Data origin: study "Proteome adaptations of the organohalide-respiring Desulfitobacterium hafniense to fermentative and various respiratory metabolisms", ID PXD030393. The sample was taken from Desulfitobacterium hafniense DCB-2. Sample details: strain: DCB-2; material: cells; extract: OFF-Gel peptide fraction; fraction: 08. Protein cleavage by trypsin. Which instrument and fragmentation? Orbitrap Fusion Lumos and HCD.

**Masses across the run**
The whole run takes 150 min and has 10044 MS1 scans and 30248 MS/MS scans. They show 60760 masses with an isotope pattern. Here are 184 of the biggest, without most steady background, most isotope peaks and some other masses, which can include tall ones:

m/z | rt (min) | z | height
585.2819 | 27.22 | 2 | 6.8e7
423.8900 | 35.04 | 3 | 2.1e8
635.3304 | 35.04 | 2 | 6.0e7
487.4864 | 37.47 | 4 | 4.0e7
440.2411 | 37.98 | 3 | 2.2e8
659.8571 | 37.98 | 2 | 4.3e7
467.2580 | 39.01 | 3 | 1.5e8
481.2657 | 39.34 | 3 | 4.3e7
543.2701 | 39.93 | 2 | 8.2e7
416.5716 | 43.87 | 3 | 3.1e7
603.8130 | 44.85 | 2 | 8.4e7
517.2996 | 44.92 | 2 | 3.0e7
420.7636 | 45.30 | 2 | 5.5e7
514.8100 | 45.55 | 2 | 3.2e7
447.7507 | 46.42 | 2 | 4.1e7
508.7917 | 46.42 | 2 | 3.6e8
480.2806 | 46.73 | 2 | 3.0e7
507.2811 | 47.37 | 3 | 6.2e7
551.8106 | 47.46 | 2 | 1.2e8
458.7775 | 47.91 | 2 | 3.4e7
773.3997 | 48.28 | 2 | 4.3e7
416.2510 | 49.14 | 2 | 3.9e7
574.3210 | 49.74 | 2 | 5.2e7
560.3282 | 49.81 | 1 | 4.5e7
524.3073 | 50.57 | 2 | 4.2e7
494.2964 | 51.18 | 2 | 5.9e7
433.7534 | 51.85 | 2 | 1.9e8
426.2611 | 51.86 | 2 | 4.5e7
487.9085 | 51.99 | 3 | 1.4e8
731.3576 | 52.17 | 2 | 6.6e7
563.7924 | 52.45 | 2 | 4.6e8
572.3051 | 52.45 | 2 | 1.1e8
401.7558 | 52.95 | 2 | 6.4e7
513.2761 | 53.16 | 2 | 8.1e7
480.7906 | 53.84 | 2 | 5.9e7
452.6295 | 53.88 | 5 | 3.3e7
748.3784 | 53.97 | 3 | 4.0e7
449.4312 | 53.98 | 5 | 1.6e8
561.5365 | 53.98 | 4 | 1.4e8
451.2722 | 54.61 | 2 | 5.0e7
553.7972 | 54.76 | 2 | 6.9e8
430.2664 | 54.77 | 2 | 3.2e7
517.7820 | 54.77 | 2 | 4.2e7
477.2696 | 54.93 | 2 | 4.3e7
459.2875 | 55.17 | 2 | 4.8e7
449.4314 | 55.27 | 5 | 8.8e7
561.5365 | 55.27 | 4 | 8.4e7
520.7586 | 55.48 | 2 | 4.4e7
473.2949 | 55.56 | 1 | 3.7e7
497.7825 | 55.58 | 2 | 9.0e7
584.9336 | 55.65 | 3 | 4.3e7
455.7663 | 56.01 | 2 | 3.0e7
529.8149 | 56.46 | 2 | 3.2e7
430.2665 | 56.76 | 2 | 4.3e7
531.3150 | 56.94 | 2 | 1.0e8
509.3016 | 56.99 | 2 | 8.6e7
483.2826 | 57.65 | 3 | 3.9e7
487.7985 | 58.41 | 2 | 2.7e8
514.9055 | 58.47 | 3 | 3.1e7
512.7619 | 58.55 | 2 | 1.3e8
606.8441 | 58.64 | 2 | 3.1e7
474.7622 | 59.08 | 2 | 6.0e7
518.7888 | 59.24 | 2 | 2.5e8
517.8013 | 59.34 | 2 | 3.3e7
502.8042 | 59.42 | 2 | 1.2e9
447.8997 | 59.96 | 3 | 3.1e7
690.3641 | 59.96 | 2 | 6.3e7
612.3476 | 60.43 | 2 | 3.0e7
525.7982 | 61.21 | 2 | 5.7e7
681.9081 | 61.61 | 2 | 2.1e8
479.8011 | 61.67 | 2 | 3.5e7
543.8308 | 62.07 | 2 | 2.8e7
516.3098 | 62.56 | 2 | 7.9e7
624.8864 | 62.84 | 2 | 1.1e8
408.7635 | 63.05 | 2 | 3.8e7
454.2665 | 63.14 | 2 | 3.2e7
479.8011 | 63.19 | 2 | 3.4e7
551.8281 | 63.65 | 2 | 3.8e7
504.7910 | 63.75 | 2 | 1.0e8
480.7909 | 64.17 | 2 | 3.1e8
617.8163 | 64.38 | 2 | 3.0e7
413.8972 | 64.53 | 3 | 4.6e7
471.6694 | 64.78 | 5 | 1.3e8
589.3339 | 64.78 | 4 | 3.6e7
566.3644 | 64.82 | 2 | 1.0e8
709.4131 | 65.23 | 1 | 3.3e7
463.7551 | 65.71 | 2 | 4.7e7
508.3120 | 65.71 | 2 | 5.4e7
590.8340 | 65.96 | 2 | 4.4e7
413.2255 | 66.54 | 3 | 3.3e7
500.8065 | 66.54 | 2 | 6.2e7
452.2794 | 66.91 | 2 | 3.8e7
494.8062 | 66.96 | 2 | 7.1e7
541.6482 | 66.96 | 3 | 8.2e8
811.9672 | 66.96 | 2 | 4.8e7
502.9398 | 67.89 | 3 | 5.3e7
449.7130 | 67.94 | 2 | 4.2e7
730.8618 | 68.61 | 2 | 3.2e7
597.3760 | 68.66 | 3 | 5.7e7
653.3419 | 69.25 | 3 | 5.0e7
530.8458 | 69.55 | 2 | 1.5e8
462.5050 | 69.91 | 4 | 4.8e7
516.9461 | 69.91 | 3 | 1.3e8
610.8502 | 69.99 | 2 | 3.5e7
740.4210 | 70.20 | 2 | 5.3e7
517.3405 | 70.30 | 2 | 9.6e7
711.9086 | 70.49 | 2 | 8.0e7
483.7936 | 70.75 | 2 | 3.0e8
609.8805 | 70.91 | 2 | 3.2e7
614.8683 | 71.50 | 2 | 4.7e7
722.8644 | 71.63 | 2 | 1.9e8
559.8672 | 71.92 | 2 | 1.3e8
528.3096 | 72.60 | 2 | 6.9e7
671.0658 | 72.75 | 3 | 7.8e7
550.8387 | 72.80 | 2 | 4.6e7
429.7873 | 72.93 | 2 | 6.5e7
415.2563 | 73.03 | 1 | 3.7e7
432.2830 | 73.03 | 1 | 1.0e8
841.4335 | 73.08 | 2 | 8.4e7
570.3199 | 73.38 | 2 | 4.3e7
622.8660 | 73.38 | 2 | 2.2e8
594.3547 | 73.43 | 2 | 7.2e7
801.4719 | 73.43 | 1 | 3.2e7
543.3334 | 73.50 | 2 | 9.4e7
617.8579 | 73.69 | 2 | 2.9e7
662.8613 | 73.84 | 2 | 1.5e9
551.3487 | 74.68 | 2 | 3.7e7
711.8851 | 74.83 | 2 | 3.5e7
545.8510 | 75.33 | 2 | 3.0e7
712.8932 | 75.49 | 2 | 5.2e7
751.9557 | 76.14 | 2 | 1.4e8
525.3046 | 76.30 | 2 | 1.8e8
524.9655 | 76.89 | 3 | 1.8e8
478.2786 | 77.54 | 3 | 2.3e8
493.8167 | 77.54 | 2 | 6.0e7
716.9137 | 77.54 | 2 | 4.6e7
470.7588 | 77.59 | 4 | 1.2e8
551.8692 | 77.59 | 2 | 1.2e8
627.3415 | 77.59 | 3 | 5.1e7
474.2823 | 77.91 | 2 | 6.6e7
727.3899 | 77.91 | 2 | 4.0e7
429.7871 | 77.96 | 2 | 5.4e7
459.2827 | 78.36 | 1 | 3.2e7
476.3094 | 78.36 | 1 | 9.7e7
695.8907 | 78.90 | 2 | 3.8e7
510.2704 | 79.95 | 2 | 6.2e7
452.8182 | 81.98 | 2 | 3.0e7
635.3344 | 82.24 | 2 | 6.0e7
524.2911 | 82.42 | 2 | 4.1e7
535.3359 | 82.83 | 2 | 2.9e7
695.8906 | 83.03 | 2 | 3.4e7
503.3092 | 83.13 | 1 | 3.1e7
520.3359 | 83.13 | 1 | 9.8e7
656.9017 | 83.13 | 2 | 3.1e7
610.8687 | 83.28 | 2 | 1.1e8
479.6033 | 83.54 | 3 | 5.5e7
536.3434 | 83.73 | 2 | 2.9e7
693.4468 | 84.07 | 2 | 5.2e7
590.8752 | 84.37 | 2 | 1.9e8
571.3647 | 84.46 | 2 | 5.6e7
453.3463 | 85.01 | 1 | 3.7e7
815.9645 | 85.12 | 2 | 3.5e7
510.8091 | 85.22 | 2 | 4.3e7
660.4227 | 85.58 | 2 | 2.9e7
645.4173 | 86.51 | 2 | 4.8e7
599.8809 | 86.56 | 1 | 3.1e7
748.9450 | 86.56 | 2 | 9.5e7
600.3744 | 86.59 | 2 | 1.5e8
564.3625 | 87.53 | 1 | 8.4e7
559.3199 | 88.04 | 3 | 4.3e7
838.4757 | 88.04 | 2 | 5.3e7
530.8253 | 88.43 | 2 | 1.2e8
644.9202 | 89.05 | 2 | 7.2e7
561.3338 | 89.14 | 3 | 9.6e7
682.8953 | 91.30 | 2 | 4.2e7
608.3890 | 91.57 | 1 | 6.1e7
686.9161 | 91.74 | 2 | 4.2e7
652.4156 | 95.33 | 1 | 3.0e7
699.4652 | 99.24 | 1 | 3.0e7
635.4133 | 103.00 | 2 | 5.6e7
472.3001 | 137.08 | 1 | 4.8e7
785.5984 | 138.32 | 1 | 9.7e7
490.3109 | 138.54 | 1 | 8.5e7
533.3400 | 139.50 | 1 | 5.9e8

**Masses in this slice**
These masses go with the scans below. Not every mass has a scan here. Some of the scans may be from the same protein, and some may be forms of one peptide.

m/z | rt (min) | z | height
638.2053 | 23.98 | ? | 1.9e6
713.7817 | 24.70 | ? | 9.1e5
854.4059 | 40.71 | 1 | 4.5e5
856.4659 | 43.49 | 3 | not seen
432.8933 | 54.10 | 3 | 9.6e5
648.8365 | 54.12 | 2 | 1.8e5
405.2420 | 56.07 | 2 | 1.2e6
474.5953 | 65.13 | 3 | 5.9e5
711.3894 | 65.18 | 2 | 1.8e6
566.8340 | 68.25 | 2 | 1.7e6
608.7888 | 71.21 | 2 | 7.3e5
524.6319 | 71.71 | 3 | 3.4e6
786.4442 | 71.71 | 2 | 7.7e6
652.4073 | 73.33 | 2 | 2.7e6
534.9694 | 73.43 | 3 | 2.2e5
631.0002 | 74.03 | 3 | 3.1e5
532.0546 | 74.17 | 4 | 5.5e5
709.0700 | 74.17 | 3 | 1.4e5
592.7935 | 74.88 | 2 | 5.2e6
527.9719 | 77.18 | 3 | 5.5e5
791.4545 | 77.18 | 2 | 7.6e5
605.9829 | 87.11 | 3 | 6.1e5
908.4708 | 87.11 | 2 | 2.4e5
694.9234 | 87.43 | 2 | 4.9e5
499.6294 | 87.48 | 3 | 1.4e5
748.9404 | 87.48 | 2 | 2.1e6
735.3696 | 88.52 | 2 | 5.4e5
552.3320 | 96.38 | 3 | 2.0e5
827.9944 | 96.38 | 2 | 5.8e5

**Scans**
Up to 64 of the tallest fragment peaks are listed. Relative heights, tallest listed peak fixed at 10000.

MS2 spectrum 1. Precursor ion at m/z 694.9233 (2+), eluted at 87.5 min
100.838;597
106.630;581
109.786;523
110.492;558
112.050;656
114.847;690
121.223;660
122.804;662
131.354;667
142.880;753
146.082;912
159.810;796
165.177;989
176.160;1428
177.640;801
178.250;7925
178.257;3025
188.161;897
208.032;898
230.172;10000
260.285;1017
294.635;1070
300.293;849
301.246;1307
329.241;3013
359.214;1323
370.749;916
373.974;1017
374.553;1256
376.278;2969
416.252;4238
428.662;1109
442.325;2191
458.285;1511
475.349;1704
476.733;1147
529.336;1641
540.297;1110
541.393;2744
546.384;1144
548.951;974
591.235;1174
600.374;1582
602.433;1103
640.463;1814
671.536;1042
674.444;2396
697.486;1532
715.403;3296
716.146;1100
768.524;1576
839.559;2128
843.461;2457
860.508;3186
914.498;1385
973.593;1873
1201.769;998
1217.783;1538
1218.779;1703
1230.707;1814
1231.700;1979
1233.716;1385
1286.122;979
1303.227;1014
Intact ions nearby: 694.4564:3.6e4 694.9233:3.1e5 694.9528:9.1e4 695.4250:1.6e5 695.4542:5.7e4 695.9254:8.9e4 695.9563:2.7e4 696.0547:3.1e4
Peak assignments:
y1: 376.278
y2: 475.349
y3: 546.384
y4: 674.444
y6: 860.508
y7: 973.593
b1: 416.252
b2: 529.336
b3: 600.374
b4: 715.403
b5: 843.461
b6: 914.498
cleaved tag: 230.172
Best candidate: (tmt)-WLADQAVK(tmt) (high)

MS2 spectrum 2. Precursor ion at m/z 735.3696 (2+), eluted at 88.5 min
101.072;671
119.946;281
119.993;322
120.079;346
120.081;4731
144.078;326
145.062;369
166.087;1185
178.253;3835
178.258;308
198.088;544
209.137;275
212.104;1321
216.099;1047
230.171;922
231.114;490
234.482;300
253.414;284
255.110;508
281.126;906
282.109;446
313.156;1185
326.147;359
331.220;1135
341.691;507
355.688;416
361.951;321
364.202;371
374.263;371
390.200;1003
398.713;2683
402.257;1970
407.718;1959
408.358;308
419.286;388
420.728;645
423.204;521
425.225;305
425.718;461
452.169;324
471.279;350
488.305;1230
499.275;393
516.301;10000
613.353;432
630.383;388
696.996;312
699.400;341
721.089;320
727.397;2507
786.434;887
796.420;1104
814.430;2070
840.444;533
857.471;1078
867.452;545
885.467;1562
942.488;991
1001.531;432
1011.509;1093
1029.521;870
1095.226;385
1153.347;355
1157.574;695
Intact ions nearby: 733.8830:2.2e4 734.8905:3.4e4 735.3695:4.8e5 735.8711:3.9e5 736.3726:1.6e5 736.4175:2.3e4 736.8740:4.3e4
Peak assignments:
y1: 166.087
y2: 313.156
b1: 331.220
b2: 402.257
b3: 516.301
b4: 613.353
b5: 727.397
b6: 814.430
b7: 885.467
b8: 942.488
b9: 1029.521
b10: 1157.574
y3-H2O: 423.204
b3-NH3: 499.275
b6-H2O: 796.420
b7-H2O: 867.452
b9-H2O: 1011.509
a2: 374.263
a3: 488.305
a5: 699.400
a6: 786.434
a7: 857.471
a9: 1001.531
internal GS: 145.062
internal SQ-H2O: 198.088
internal NP: 212.104
internal SQ: 216.099
internal NPN: 326.147
Q immonium: 101.072
F immonium: 120.081
cleaved tag: 230.171
Best candidate: (tmt)-TANPNSAGSQFF (high)

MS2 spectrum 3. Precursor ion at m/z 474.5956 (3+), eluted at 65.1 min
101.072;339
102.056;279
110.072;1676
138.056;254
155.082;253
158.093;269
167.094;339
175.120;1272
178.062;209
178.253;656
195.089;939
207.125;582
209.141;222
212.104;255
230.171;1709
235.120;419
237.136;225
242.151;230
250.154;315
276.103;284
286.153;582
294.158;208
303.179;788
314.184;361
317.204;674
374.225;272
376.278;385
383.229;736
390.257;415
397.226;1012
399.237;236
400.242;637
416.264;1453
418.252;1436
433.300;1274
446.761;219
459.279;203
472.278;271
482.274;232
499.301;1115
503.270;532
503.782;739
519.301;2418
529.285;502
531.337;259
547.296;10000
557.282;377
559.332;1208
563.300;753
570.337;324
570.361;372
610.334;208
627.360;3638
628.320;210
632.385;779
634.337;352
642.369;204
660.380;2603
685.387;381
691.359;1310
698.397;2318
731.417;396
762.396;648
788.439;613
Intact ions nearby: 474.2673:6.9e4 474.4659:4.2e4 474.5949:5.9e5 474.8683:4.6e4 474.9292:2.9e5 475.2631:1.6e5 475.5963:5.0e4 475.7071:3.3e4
Peak assignments:
y1: 175.120
y2: 303.179
y3: 416.264
y4: 563.300
y5: 634.337
y6: 691.359
y7: 762.396
b1: 317.204
b2: 418.252
b3: 547.296
b4: 660.380
b5: 731.417
b6: 788.439
y1-NH3: 158.093
y2-NH3: 286.153
y3-NH3: 399.237
y4-CH4SO: 499.301
y5-CH4SO: 570.337
y6-CH4SO: 627.360
y7-CH4SO: 698.397
b2-H2O: 400.242
b3-H2O: 529.285
b4-H2O: 642.369
a2: 390.257
a3: 519.301
a4: 632.385
internal LQ: 242.151
internal GAM(ox): 276.103
Q immonium: 101.072
E immonium: 102.056
cleaved tag: 230.171
Best candidate: (tmt)-STEIAGAM(ox)LQR (high)

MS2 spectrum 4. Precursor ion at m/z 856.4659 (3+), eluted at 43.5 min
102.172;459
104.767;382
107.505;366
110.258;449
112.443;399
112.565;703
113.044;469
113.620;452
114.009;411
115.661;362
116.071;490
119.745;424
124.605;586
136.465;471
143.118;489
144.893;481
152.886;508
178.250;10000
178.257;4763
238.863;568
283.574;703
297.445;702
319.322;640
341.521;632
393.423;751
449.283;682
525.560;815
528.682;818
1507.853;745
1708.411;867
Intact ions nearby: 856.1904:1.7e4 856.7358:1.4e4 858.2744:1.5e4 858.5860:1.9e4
Peak assignments: nothing assigned
Best candidate: not identified

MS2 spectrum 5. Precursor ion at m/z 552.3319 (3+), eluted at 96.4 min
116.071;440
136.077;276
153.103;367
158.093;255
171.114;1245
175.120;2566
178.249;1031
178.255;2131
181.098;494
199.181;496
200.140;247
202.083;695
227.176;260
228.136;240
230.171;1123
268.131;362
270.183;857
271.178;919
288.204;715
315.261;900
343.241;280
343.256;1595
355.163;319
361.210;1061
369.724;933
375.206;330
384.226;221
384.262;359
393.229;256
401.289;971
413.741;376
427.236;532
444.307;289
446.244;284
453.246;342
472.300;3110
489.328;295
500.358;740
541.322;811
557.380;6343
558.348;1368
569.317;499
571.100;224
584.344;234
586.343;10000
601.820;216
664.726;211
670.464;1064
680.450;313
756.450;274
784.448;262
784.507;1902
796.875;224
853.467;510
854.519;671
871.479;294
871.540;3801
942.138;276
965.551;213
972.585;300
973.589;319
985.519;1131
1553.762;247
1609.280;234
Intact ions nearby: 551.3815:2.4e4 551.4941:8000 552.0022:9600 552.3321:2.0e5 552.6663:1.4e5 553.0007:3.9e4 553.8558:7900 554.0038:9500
Peak assignments:
y1: 175.120
y2: 288.204
y3: 401.289
y4: 500.358
y5: 557.380
y6: 670.464
y7: 784.507
y8: 871.540
y9: 972.585
b1: 343.256
b2: 472.300
b3: 586.343
b5: 784.448
b6: 871.479
b7: 985.519
y1-NH3: 158.093
y2-NH3: 271.178
y3-NH3: 384.262
y8-NH3: 854.519
b3-NH3: 569.317
b6-H2O: 853.467
a1: 315.261
a2: 444.307
a3: 558.348
a5: 756.450
internal LG: 171.114
internal II-CO: 199.181
internal NL-CO: 200.140
internal SN: 202.083
internal II: 227.176
internal NL: 228.136
internal LGV: 270.183
internal NLGV: 384.226
cleaved tag: 230.171
y9 isotope: 973.589
Best candidate: (tmt)-IENPTSNLGVIIR (high)

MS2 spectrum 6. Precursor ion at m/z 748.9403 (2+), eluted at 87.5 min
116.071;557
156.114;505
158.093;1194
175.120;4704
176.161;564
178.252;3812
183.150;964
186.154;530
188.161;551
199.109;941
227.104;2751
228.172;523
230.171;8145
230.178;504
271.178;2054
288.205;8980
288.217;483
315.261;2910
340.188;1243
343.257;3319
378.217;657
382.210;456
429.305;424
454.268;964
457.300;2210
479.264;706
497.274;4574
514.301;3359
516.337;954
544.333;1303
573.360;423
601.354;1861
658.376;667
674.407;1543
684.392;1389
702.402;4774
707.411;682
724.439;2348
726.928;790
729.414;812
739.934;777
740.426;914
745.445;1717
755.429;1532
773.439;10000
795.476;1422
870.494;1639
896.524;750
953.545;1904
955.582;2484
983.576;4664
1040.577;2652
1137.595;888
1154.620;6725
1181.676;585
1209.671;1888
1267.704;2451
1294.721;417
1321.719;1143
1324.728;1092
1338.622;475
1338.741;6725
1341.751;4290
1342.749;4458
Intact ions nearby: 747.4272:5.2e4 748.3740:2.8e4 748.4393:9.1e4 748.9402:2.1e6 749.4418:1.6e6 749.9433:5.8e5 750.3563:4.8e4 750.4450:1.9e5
Peak assignments:
y1: 175.120
y2: 288.205
y4: 514.301
y6: 724.439
y7: 795.476
y8: 896.524
y9: 953.545
y10: 1040.577
y11: 1154.620
b1: 343.257
b2: 457.300
b3: 544.333
b4: 601.354
b5: 702.402
b6: 773.439
b7: 870.494
b8: 983.576
b10: 1209.671
y1-NH3: 158.093
y2-NH3: 271.178
y4-NH3: 497.274
y6-NH3: 707.411
y11-NH3: 1137.595
b5-H2O: 684.392
b6-H2O: 755.429
a1: 315.261
a2: 429.305
a3: 516.337
a4: 573.360
a5: 674.407
a6: 745.445
a8: 955.582
a10: 1181.676
precursor-H2O++: 739.934
precursor-NH3++: 740.426
internal PE-CO: 199.109
internal PE: 227.104
internal IPE: 340.188
cleaved tag: 230.171
Best candidate: (tmt)-LNSGTAPIPELR (high)

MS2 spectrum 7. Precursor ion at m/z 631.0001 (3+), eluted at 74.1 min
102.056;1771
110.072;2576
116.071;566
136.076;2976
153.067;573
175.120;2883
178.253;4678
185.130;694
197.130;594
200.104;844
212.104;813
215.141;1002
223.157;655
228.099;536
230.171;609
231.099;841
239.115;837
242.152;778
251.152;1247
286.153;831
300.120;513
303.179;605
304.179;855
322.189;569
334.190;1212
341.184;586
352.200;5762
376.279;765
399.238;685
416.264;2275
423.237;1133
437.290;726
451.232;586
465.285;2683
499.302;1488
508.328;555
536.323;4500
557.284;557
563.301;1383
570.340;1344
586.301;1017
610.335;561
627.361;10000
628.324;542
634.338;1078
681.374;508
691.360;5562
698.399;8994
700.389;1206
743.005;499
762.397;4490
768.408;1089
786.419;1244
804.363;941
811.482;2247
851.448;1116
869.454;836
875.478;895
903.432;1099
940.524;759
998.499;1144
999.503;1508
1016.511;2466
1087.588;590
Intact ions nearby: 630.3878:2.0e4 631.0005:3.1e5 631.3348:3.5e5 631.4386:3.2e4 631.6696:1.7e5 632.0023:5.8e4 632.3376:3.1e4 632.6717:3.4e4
Relative to scan 3, this peptide measures about 469.21 Da heavier. The peaks in common include that scan's y1, y2, y3, y4, y5, y6 and y7. Shifted by that mass: scan 3's b1 to 786.419 (b7 here), b3 to 1016.511 (b9 here).
Peak assignments:
y1: 175.120
y2: 303.179
y3: 416.264
y4: 563.301
y5: 634.338
y6: 691.360
y7: 762.397
y8: 875.478
b2: 215.141
b3: 352.200
b4: 465.285
b5: 536.323
b7: 786.419
b9: 1016.511
y2-NH3: 286.153
y3-NH3: 399.238
y4-CH4SO: 499.302
y5-CH4SO: 570.340
y6-CH4SO: 627.361
y7-CH4SO: 698.399
y8-CH4SO: 811.482
y9-CH4SO: 940.524
b2-H2O: 197.130
b3-H2O: 334.190
b6-H2O: 681.374
b7-H2O: 768.408
b8-H2O: 869.454
b9-H2O: 998.499
a4: 437.290
a5: 508.328
internal LA: 185.130
internal AGA: 200.104
internal HL-CO: 223.157
internal TE: 231.099
internal TH: 239.115
internal LQ: 242.152
internal HL: 251.152
internal HLA: 322.189
internal THLA: 423.237
E immonium: 102.056
H immonium: 110.072
Y immonium: 136.076
Best candidate: LTHLAYSTEIAGAM(ox)LQR (high)

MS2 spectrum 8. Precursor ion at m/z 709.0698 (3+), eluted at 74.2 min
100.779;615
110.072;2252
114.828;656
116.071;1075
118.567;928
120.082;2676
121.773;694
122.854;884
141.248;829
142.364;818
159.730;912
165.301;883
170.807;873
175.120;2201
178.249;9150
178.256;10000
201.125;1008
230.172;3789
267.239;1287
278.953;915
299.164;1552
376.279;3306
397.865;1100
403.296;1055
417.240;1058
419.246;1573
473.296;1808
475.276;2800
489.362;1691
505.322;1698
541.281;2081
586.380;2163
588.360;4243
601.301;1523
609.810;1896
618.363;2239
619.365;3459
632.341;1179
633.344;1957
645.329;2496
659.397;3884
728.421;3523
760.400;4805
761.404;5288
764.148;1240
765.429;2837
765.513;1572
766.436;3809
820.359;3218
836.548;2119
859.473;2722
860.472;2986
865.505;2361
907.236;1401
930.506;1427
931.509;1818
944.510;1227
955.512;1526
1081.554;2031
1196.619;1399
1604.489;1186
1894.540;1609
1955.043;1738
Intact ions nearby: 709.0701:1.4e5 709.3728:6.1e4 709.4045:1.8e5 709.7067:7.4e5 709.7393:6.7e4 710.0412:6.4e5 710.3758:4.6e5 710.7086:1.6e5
Peak assignments:
y1: 376.279
y2: 489.362
y4: 765.513
y5: 836.548
b3: 473.296
b4: 586.380
b6++: 419.246
b8: 1081.554
b8++: 541.281
b9++: 609.810
b10++: 645.329
y11-H2O++: 761.404
b9-NH3++: 601.301
H immonium: 110.072
cleaved tag: 230.172
Best candidate: (tmt)-GVSIHNEDHAALYIK(tmt) (high)
Probable second peptide in the scan: (tmt)-SNTTQVANGC(cam)VFNEK(tmt) [z=3] - y2 505.322, y3 619.365, b4 633.344, y4 766.436, b6 860.472, y5 865.505, b7 931.509

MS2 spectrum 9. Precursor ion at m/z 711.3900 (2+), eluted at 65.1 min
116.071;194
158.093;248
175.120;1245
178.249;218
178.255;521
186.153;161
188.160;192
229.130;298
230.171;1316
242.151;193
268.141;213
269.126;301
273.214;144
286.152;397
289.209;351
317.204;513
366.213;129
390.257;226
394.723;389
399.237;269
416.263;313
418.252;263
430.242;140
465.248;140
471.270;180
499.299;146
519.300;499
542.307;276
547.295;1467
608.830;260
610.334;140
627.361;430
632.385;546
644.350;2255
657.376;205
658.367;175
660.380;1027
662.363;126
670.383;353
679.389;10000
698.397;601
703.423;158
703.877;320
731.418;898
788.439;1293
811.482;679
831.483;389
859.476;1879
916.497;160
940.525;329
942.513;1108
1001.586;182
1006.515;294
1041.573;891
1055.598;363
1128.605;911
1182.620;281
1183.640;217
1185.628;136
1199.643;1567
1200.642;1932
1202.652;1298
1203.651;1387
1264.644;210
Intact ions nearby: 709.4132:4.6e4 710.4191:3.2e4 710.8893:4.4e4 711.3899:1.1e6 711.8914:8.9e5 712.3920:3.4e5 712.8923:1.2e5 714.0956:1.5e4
The same neutral mass as scan 3, at another charge and at about the same time. The peaks in common include that scan's b1, b2, b3, b4, b5, b6, y1 and y3.
Peak assignments:
y1: 175.120
y3: 416.263
b1: 317.204
b2: 418.252
b3: 547.295
b4: 660.380
b5: 731.418
b6: 788.439
b7: 859.476
b8: 1006.515
y1-NH3: 158.093
y2-NH3: 286.152
y3-NH3: 399.237
y4-CH4SO: 499.299
y6-CH4SO: 627.361
y7-CH4SO: 698.397
y8-CH4SO: 811.482
y9-CH4SO: 940.525
y10-CH4SO: 1041.573
b8-CH4SO: 942.513
b9-CH4SO: 1055.598
a1: 289.209
a2: 390.257
a3: 519.300
a4: 632.385
a5: 703.423
a7: 831.483
precursor-CH4SO++: 679.389
internal IAG: 242.151
cleaved tag: 230.171
Best candidate: (tmt)-STEIAGAM(ox)LQR (high)

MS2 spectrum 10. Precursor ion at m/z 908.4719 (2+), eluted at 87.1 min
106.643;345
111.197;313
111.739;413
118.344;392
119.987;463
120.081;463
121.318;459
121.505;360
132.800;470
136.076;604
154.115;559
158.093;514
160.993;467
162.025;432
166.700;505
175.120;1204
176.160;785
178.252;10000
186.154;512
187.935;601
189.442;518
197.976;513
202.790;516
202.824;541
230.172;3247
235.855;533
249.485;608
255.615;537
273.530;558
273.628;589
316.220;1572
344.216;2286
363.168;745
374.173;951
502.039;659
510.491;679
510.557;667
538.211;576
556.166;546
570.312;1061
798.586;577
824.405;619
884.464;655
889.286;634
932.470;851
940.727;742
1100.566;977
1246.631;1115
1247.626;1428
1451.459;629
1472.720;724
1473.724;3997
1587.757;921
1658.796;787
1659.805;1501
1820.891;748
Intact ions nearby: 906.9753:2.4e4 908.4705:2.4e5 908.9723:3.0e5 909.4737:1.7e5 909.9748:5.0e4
Peak assignments:
y1: 175.120
y7: 884.464
y10: 1246.631
y12: 1472.720
b1: 344.216
b3: 570.312
b6: 932.470
y1-NH3: 158.093
a1: 316.220
internal FSQ: 363.168
internal PEF: 374.173
F immonium: 120.081
Y immonium: 136.076
cleaved tag: 230.172
y10 isotope: 1247.626
Best candidate: (tmt)-NPEFSQYAQIYAR (fairly high)

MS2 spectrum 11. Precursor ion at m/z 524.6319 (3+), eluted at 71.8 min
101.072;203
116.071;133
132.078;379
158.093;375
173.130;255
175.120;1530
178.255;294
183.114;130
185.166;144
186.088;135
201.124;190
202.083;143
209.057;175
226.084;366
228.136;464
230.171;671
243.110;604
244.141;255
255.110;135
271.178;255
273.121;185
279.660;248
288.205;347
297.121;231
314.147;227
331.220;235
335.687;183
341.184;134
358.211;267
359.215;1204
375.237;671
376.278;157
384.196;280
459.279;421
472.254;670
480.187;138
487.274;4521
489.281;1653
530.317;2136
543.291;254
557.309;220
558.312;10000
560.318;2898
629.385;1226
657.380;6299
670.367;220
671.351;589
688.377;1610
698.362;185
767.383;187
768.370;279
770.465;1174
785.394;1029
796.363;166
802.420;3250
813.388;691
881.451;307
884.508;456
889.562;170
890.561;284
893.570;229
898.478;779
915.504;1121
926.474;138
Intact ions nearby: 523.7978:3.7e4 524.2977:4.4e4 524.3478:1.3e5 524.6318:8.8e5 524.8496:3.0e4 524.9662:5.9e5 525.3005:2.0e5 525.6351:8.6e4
Peak assignments:
y1: 175.120
y2: 288.205
y3: 375.237
y4: 489.281
y5: 560.318
y6: 688.377
y7: 802.420
y8: 915.504
b1: 359.215
b2: 487.274
b3: 558.312
b4: 657.380
b5: 770.465
b6: 884.508
y1-NH3: 158.093
y2-NH3: 271.178
y3-NH3: 358.211
y4-NH3: 472.254
y5-NH3: 543.291
y6-H2O: 670.367
y6-NH3: 671.351
y6-H2O++: 335.687
y7-NH3: 785.394
y8-NH3: 898.478
a1: 331.220
a2: 459.279
a3: 530.317
a4: 629.385
internal SL-CO: 173.130
internal SL-H2O: 183.114
internal AN: 186.088
internal SL: 201.124
internal NS: 202.083
internal IN: 228.136
internal NQ: 243.110
internal ANS-H2O: 255.110
internal ANS: 273.121
internal NQA: 314.147
Q immonium: 101.072
cleaved tag: 230.171
Best candidate: (tmt)-EQAVINQANSLR (high)

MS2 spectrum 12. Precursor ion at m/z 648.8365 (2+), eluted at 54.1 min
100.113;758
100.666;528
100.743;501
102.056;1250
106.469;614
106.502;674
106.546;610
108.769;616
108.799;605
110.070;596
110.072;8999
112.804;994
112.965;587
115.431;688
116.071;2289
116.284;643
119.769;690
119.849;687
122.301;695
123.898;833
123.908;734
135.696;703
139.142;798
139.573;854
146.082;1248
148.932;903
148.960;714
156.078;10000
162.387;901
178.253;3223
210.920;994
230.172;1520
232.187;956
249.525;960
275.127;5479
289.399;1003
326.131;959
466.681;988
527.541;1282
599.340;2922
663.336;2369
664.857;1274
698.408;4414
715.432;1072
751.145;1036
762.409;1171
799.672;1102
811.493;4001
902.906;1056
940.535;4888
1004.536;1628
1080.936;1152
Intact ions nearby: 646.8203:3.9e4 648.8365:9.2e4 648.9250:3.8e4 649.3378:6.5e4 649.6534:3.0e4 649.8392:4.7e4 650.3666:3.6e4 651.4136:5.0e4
Peak assignments:
y1: 156.078
b5: 663.336
b6: 762.409
b8: 1004.536
y2-H2O: 275.127
b6-CH4SO: 698.408
b7-CH4SO: 811.493
b8-CH4SO: 940.535
E immonium: 102.056
H immonium: 110.072
cleaved tag: 230.172
Best candidate: (tmt)-AM(ox)GASVLEHH (low)

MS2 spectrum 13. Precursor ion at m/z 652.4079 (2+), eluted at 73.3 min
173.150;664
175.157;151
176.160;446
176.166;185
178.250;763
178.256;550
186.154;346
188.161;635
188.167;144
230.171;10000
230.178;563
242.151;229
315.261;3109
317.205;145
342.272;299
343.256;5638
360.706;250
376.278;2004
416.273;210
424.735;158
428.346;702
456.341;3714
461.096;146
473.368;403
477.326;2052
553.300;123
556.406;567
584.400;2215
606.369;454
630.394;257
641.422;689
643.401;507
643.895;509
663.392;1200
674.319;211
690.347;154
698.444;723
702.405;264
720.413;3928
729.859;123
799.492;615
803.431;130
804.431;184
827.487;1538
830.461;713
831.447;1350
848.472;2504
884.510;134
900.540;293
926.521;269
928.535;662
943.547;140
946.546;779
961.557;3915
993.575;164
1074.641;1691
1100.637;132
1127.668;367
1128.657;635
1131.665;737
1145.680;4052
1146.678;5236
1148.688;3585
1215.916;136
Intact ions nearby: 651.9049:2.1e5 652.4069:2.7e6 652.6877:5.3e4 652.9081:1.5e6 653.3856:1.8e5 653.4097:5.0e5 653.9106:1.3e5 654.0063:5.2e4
Peak assignments:
y1: 376.278
y2: 477.326
y3: 606.369
y4: 663.392
y5: 720.413
y6: 848.472
y6++: 424.735
y7: 961.557
b1: 343.256
b2: 456.341
b3: 584.400
b4: 641.422
b5: 698.444
b6: 827.487
b7: 928.535
y5-H2O: 702.405
y6-H2O: 830.461
y6-NH3: 831.447
y7-H2O: 943.547
a1: 315.261
a2: 428.346
a3: 556.406
a6: 799.492
a7: 900.540
precursor-H2O++: 643.401
precursor-NH3++: 643.895
internal LQ: 242.151
cleaved tag: 230.171
Best candidate: (tmt)-LLQGGETK(tmt) (high)

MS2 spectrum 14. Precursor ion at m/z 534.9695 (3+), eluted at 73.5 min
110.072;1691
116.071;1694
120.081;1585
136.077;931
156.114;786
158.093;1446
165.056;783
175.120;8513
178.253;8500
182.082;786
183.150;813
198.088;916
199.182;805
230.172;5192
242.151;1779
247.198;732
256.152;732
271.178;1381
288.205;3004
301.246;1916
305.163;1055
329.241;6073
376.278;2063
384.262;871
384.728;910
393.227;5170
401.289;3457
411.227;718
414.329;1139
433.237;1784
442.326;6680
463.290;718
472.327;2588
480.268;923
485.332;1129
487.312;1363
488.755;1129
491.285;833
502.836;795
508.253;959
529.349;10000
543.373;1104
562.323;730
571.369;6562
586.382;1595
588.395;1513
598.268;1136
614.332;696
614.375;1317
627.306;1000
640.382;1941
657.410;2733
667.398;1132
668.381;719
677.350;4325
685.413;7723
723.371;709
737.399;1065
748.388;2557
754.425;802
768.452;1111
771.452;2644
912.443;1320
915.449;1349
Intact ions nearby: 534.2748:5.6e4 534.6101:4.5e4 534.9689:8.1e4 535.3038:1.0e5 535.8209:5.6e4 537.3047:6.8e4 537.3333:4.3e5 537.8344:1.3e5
Peak assignments:
y1: 175.120
y2: 288.205
y3: 401.289
y4: 472.327
y5: 529.349
y6: 657.410
y7: 771.452
b1: 329.241
b2: 442.326
b3: 571.369
b4: 685.413
y1-NH3: 158.093
y2-NH3: 271.178
y3-NH3: 384.262
y6-NH3: 640.382
y7-NH3: 754.425
y9-NH3++: 508.253
b4-H2O: 667.398
b4-NH3: 668.381
b5-CH4SO: 768.452
a1: 301.246
a2: 414.329
a3: 543.373
internal GAI: 242.151
cleaved tag: 230.172
Best candidate: (tmt)-VIENM(ox)NQGAIIR (high)

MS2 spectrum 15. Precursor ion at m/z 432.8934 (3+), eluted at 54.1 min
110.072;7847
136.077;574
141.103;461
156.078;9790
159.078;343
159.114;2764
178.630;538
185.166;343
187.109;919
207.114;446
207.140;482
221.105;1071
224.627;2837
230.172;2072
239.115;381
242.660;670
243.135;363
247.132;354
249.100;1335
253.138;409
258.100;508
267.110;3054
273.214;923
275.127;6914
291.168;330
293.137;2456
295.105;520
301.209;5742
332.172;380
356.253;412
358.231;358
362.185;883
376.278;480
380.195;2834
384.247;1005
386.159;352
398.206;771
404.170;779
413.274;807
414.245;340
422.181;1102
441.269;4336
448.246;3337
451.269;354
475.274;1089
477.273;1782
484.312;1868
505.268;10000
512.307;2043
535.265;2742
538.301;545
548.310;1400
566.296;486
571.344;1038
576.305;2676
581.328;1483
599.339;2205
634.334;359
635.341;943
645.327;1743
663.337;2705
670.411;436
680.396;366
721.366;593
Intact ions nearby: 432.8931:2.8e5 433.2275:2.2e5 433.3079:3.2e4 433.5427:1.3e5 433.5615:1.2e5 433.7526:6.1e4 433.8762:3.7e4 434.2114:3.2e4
Peak assignments:
y1: 156.078
y2: 293.137
y3: 422.181
y4: 535.265
y5: 634.334
y6: 721.366
b1: 301.209
b2: 448.246
b3: 505.268
b4: 576.305
b5: 663.337
y2-H2O: 275.127
y3-H2O: 404.170
b2-CH4SO: 384.247
b3-CH4SO: 441.269
b4-CH4SO: 512.307
b5-CH4SO: 599.339
b5-H2O: 645.327
a1: 273.214
a3: 477.273
a4: 548.310
a5: 635.341
internal AS: 159.078
internal SV-CO: 159.114
internal SV: 187.109
internal EH-CO: 239.115
internal LE: 243.135
internal EH-H2O: 249.100
internal EH: 267.110
internal LEH-H2O: 362.185
internal LEH: 380.195
H immonium: 110.072
cleaved tag: 230.172
Best candidate: (tmt)-AM(ox)GASVLEHH (high)

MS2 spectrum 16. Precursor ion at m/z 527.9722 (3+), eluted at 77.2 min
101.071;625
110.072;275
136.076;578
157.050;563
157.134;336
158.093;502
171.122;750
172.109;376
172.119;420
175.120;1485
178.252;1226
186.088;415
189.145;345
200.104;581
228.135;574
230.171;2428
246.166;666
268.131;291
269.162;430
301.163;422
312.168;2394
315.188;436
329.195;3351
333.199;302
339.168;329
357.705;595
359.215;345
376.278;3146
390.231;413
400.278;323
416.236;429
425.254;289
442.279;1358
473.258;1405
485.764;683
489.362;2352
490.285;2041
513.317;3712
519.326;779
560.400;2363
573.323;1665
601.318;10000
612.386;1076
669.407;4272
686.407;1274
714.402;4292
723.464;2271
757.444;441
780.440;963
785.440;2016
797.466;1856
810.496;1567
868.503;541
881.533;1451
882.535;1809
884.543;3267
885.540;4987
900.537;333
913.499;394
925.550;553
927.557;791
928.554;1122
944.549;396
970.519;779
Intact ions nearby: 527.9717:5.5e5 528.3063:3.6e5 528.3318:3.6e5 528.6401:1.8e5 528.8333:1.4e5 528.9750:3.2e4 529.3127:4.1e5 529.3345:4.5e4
Peak assignments:
y1: 175.120
y3: 329.195
y4: 442.279
y5: 513.317
y6: 612.386
y7: 669.407
y8: 797.466
y9: 868.503
b1: 359.215
b2: 416.236
b3: 473.258
b4: 601.318
b5: 714.402
b6: 785.440
b7: 913.499
b8: 970.519
y1-NH3: 158.093
y3-NH3: 312.168
y4-NH3: 425.254
y8-NH3: 780.440
a4: 573.323
a5: 686.407
a6: 757.444
internal AQ-CO: 172.109
internal GQ: 186.088
internal AQ: 200.104
internal GVA: 228.135
Q immonium: 101.071
cleaved tag: 230.171
Best candidate: (tmt)-EGGQLAQGVALPGR (high)

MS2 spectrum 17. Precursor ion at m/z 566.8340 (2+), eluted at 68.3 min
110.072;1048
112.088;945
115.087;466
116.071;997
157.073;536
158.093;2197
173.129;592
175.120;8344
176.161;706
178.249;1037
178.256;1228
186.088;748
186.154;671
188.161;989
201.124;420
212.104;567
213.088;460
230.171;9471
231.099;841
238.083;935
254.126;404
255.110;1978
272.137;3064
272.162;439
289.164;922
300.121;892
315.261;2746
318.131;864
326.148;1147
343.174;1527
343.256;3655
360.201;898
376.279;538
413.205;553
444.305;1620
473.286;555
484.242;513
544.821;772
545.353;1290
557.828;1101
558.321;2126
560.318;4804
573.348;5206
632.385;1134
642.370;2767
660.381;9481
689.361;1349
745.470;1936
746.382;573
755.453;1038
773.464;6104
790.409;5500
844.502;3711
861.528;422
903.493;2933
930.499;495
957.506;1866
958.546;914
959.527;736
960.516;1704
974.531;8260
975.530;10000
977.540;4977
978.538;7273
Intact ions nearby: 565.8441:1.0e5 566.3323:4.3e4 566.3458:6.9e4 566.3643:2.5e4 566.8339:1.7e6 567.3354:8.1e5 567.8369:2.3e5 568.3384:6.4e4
Peak assignments:
y1: 175.120
y2: 289.164
y3: 360.201
y4: 473.286
y5: 560.318
y6: 689.361
y7: 790.409
b1: 343.256
b2: 444.305
b3: 573.348
b4: 660.381
b5: 773.464
b6: 844.502
b7: 958.546
y1-NH3: 158.093
y2-NH3: 272.137
y3-NH3: 343.174
b4-H2O: 642.370
b5-H2O: 755.453
a1: 315.261
a3: 545.353
a4: 632.385
a5: 745.470
precursor-H2O++: 557.828
precursor-NH3++: 558.321
internal SL-CO: 173.129
internal AN: 186.088
internal SL: 201.124
internal TE-H2O: 213.088
internal TE: 231.099
internal SLA: 272.162
internal TES-H2O: 300.121
internal TES: 318.131
R-NH3 immonium: 112.088
cleaved tag: 230.171
Best candidate: (tmt)-LTESLANR (high)

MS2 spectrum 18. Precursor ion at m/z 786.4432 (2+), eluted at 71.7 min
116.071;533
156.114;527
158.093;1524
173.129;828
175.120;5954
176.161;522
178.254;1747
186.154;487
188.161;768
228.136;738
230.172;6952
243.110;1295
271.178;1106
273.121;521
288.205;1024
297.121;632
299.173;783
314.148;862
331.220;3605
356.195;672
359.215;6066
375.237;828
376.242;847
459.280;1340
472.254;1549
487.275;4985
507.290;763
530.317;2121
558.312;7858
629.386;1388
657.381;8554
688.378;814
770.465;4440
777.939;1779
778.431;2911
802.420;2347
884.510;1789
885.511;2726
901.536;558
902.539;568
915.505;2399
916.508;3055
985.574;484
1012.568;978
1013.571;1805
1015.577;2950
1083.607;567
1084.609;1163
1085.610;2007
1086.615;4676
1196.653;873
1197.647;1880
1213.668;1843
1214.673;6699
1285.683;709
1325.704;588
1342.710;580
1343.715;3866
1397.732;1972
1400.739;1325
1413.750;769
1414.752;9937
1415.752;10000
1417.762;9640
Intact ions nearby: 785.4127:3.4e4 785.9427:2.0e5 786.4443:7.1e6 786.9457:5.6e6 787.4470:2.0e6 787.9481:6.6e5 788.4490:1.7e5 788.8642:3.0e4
The same neutral mass as scan 11, in a different charge state and at about the same time. Recurring here: that scan's b5, b6, y1, y2, y3, y6, y7 and y8.
Peak assignments:
y1: 175.120
y2: 288.205
y3: 375.237
y6: 688.378
y7: 802.420
y8: 915.505
y10: 1085.610
y11: 1213.668
b1: 359.215
b2: 487.275
b3: 558.312
b4: 657.381
b5: 770.465
b6: 884.510
b7: 1012.568
b8: 1083.607
b9: 1197.647
y1-NH3: 158.093
y2-NH3: 271.178
y4-NH3: 472.254
y11-NH3: 1196.653
a1: 331.220
a2: 459.280
a3: 530.317
a4: 629.386
internal IN: 228.136
internal NQ: 243.110
internal ANS: 273.121
internal QAV: 299.173
internal NQA: 314.148
internal INQ: 356.195
cleaved tag: 230.172
Best candidate: (tmt)-EQAVINQANSLR (high)

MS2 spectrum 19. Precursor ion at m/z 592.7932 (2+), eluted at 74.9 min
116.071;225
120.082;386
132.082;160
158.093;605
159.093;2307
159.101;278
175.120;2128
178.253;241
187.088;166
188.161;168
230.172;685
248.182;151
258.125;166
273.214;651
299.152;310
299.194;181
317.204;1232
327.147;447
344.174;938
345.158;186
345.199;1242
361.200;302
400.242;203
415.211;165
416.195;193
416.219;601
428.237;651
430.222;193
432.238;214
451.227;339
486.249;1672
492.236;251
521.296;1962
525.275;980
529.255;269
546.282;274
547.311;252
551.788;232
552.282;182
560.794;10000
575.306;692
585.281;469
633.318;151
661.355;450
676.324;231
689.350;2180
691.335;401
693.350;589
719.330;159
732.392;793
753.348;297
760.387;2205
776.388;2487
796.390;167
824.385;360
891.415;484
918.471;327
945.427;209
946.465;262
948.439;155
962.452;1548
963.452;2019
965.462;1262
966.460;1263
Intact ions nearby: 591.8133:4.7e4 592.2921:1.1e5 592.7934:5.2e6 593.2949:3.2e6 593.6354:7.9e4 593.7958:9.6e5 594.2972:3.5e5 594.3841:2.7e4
Peak assignments:
y1: 175.120
y2: 361.200
y3: 432.238
y4: 546.282
y5: 693.350
b1: 345.199
b2: 492.236
b4: 753.348
b5: 824.385
y1-NH3: 158.093
y2-NH3: 344.174
y3-NH3: 415.211
y4-NH3: 529.255
y5-NH3: 676.324
y6-CH4SO: 776.388
b2-CH4SO: 428.237
b3-CH4SO: 575.306
b4-CH4SO: 689.350
b5-CH4SO: 760.387
b6-CH4SO: 946.465
a1: 317.204
a5: 796.390
precursor-CH4SO++: 560.794
F immonium: 120.082
W immonium: 159.093
cleaved tag: 230.172
Best candidate: (tmt)-DM(ox)FNAWR (high)

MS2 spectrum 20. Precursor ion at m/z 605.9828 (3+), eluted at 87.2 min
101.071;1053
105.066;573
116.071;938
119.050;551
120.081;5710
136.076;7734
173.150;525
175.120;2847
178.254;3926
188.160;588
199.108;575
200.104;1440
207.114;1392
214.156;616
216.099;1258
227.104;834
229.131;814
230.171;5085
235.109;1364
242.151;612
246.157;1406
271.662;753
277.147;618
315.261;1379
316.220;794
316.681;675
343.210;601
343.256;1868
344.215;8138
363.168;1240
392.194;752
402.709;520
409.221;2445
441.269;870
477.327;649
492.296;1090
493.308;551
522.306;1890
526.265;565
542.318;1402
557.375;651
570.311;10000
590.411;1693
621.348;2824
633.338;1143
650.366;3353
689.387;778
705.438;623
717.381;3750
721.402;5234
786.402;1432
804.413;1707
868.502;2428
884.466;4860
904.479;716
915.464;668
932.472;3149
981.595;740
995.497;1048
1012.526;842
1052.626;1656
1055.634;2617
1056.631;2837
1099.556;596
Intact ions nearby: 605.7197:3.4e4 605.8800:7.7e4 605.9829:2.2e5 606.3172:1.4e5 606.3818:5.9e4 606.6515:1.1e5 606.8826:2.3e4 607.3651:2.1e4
The same neutral mass as scan 10, in a different charge state and at about the same time. The peaks in common include that scan's b1, b3, b6, y1 and y7.
Peak assignments:
y1: 175.120
y2: 246.157
y3: 409.221
y4: 522.306
y5: 650.366
y6: 721.402
y7: 884.466
y8: 1012.526
y9: 1099.556
b1: 344.215
b2: 441.269
b3: 570.311
b4: 717.381
b5: 804.413
b6: 932.472
y2-NH3: 229.131
y3-NH3: 392.194
y5-NH3: 633.338
y8-NH3: 995.497
b5-H2O: 786.402
a1: 316.220
a3: 542.318
a4: 689.387
a6: 904.479
internal PE-CO: 199.108
internal AQ: 200.104
internal FS-CO: 207.114
internal QI-CO: 214.156
internal SQ: 216.099
internal PE: 227.104
internal FS: 235.109
internal QI: 242.151
internal FSQ: 363.168
Q immonium: 101.071
F immonium: 120.081
Y immonium: 136.076
cleaved tag: 230.171
Best candidate: (tmt)-NPEFSQYAQIYAR (high)

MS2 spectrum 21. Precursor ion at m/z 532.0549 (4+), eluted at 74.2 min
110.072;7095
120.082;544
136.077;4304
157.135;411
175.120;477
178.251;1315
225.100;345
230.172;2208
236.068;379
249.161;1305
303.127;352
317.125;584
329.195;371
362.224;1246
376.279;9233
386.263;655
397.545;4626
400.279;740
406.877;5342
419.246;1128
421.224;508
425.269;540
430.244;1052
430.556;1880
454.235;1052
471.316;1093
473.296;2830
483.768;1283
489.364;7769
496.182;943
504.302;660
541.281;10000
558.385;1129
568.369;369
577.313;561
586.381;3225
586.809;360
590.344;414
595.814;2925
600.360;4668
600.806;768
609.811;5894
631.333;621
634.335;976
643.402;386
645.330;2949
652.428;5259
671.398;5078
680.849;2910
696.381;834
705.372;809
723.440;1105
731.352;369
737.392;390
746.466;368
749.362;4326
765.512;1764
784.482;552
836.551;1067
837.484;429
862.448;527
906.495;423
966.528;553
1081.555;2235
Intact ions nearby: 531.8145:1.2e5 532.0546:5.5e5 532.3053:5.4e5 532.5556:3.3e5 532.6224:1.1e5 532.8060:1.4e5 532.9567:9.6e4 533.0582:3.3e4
Same neutral mass as scan 8, in a different charge state and at about the same time. Shared peaks include that scan's b8, b8++, b9++, b10++, y1, y2, y4 and y5.
Peak assignments:
y1: 376.279
y2: 489.364
y3: 652.428
y4: 765.512
y5: 836.551
y9+++: 430.244
b2: 386.263
b3: 473.296
b4: 586.381
b5: 723.440
b5++: 362.224
b6: 837.484
b6++: 419.246
b7: 966.528
b7++: 483.768
b8: 1081.555
b8++: 541.281
b9++: 609.811
b9+++: 406.877
b10++: 645.330
b10+++: 430.556
b11++: 680.849
b11+++: 454.235
b12++: 737.392
b4-H2O: 568.369
b9-H2O++: 600.806
a4: 558.385
internal HNED: 496.182
H immonium: 110.072
Y immonium: 136.077
cleaved tag: 230.172
Best candidate: (tmt)-GVSIHNEDHAALYIK(tmt) (high)

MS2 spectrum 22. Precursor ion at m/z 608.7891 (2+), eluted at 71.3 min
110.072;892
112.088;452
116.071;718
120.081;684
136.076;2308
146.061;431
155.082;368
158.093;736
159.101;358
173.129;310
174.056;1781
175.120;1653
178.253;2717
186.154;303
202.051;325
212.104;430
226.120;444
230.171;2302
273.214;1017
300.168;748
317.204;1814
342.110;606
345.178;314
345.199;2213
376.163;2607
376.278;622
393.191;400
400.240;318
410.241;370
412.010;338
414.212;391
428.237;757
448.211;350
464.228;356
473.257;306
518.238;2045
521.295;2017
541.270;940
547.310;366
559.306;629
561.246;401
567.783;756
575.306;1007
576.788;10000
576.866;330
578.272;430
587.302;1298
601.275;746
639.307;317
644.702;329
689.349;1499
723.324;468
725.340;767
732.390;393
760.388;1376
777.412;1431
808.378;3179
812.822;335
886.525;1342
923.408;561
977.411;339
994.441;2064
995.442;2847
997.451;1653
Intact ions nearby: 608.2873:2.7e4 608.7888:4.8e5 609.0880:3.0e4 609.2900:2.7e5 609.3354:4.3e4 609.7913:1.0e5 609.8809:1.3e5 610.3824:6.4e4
Against scan 19, the neutral mass is about 31.99 Da heavier. The peaks in common include that scan's b1 and y1. Shifted by that mass: that scan's y2 to 393.191, y3 to 464.228, y4 to 578.272, y5 to 725.340.
Peak assignments:
y1: 175.120
y2: 393.191
y3: 464.228
y4: 578.272
y5: 725.340
b1: 345.199
b3: 639.307
y1-NH3: 158.093
y2-NH3: 376.163
y4-NH3: 561.246
y6-CH4SO: 808.378
b2-CH4SO: 428.237
b3-CH4SO: 575.306
b4-CH4SO: 689.349
b5-CH4SO: 760.388
a1: 317.204
precursor-CH4SO++: 576.788
R-NH3 immonium: 112.088
F immonium: 120.081
cleaved tag: 230.171
Best candidate: (tmt)-DM(ox)FNAW(diox)R (fairly high)

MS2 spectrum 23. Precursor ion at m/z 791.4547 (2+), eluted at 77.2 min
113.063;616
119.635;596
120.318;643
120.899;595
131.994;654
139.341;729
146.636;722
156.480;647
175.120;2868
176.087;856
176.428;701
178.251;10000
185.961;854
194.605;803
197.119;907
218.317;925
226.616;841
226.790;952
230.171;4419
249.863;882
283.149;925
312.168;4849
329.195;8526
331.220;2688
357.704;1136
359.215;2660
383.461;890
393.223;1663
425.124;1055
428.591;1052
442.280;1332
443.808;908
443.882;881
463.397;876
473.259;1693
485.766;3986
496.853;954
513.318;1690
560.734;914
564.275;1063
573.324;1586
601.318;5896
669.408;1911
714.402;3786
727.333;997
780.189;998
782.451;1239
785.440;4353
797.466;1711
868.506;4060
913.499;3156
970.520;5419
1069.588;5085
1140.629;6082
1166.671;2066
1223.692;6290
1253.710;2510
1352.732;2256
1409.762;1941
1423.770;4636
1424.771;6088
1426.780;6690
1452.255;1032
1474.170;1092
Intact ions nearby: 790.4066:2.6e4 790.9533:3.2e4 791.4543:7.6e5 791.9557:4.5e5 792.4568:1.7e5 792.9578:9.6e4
The same neutral mass as scan 16, at another charge and at about the same time. Shared peaks include scan 16's b8, y1, y3, y4, y5, y7, y8 and y9.
Peak assignments:
y1: 175.120
y3: 329.195
y4: 442.280
y5: 513.318
y7: 669.408
y8: 797.466
y9: 868.506
y12: 1166.671
y13: 1223.692
b1: 359.215
b3: 473.259
b4: 601.318
b5: 714.402
b6: 785.440
b7: 913.499
b8: 970.520
b9: 1069.588
b10: 1140.629
b11: 1253.710
y3-NH3: 312.168
a1: 331.220
a4: 573.324
precursor-H2O++: 782.451
cleaved tag: 230.171
Best candidate: (tmt)-EGGQLAQGVALPGR (high)

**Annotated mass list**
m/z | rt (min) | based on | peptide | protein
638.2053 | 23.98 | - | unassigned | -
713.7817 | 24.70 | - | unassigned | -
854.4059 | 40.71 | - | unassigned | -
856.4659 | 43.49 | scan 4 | unassigned | -
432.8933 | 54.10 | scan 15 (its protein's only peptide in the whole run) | (tmt)-AM(ox)GASVLEHH | CRISPR-associated helicase Cas3 (B8FSG0) (rests on one peptide)
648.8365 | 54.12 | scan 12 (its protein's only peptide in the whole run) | (tmt)-AM(ox)GASVLEHH (only a guess) | CRISPR-associated helicase Cas3 (B8FSG0), if the peptide is right (rests on one peptide)
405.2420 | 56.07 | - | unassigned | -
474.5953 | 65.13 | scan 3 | (tmt)-STEIAGAM(ox)LQR | Band 7 protein (B8FWW4)
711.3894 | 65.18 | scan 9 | (tmt)-STEIAGAM(ox)LQR | Band 7 protein (B8FWW4)
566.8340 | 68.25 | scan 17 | (tmt)-LTESLANR | Methyl-accepting chemotaxis sensory transducer (B8FT34)
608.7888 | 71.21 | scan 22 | (tmt)-DM(ox)FNAW(diox)R | Electron-transferring-flavoprotein dehydrogenase (B8FX79)
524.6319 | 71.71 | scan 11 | (tmt)-EQAVINQANSLR | Rubrerythrin (B8FTA1)
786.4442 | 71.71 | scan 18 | (tmt)-EQAVINQANSLR | Rubrerythrin (B8FTA1)
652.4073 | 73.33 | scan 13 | (tmt)-LLQGGETK(tmt) | Electron-transferring-flavoprotein dehydrogenase (B8FX79)
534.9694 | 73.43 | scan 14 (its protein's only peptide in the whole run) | (tmt)-VIENM(ox)NQGAIIR | Polyprenyl synthetase (B8G2N2) (rests on one peptide)
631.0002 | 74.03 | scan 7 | LTHLAYSTEIAGAM(ox)LQR | Band 7 protein (B8FWW4)
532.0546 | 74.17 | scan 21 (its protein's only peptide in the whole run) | (tmt)-GVSIHNEDHAALYIK(tmt) | Dockerin type 1 (B8FTA4) (rests on one peptide)
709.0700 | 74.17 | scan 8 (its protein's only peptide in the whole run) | (tmt)-GVSIHNEDHAALYIK(tmt) | Dockerin type 1 (B8FTA4) (rests on one peptide)
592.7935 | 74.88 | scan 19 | (tmt)-DM(ox)FNAWR | Electron-transferring-flavoprotein dehydrogenase (B8FX79)
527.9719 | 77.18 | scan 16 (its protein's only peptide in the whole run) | (tmt)-EGGQLAQGVALPGR | PhoH family protein (B8FQT2) (rests on one peptide)
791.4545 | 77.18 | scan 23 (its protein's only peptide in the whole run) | (tmt)-EGGQLAQGVALPGR | PhoH family protein (B8FQT2) (rests on one peptide)
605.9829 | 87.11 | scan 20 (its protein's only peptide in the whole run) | (tmt)-NPEFSQYAQIYAR | Radical SAM domain protein (B8FYM5) (rests on one peptide)
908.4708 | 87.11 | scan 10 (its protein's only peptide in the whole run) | (tmt)-NPEFSQYAQIYAR | Radical SAM domain protein (B8FYM5) (rests on one peptide)
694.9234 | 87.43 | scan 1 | (tmt)-WLADQAVK(tmt) | Electron-transferring-flavoprotein dehydrogenase (B8FX79)
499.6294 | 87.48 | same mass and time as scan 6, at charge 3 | (tmt)-LNSGTAPIPELR | mtaD
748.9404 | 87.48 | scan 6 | (tmt)-LNSGTAPIPELR | mtaD
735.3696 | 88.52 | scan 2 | (tmt)-TANPNSAGSQFF | Peptidyl-prolyl cis-trans isomerase (B8FYU7)
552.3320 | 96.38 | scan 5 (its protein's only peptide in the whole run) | (tmt)-IENPTSNLGVIIR | Nitrate reductase gamma subunit (B8G0Q5) (rests on one peptide)
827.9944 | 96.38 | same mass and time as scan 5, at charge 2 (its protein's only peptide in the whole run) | (tmt)-IENPTSNLGVIIR | Nitrate reductase gamma subunit (B8G0Q5) (rests on one peptide)

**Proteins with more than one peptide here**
- Scans 1, 13, 19 and 22: 3 peptides of Electron-transferring-flavoprotein dehydrogenase (Dhaf_2774, B8FX79). These scans cover residues 111-118, 267-274 and 421-427 of its 430 residues.
- Scans 3, 7 and 9: 2 peptides of Band 7 protein (Dhaf_0786, B8FWW4). These scans cover residues 196-212 of its 280 residues.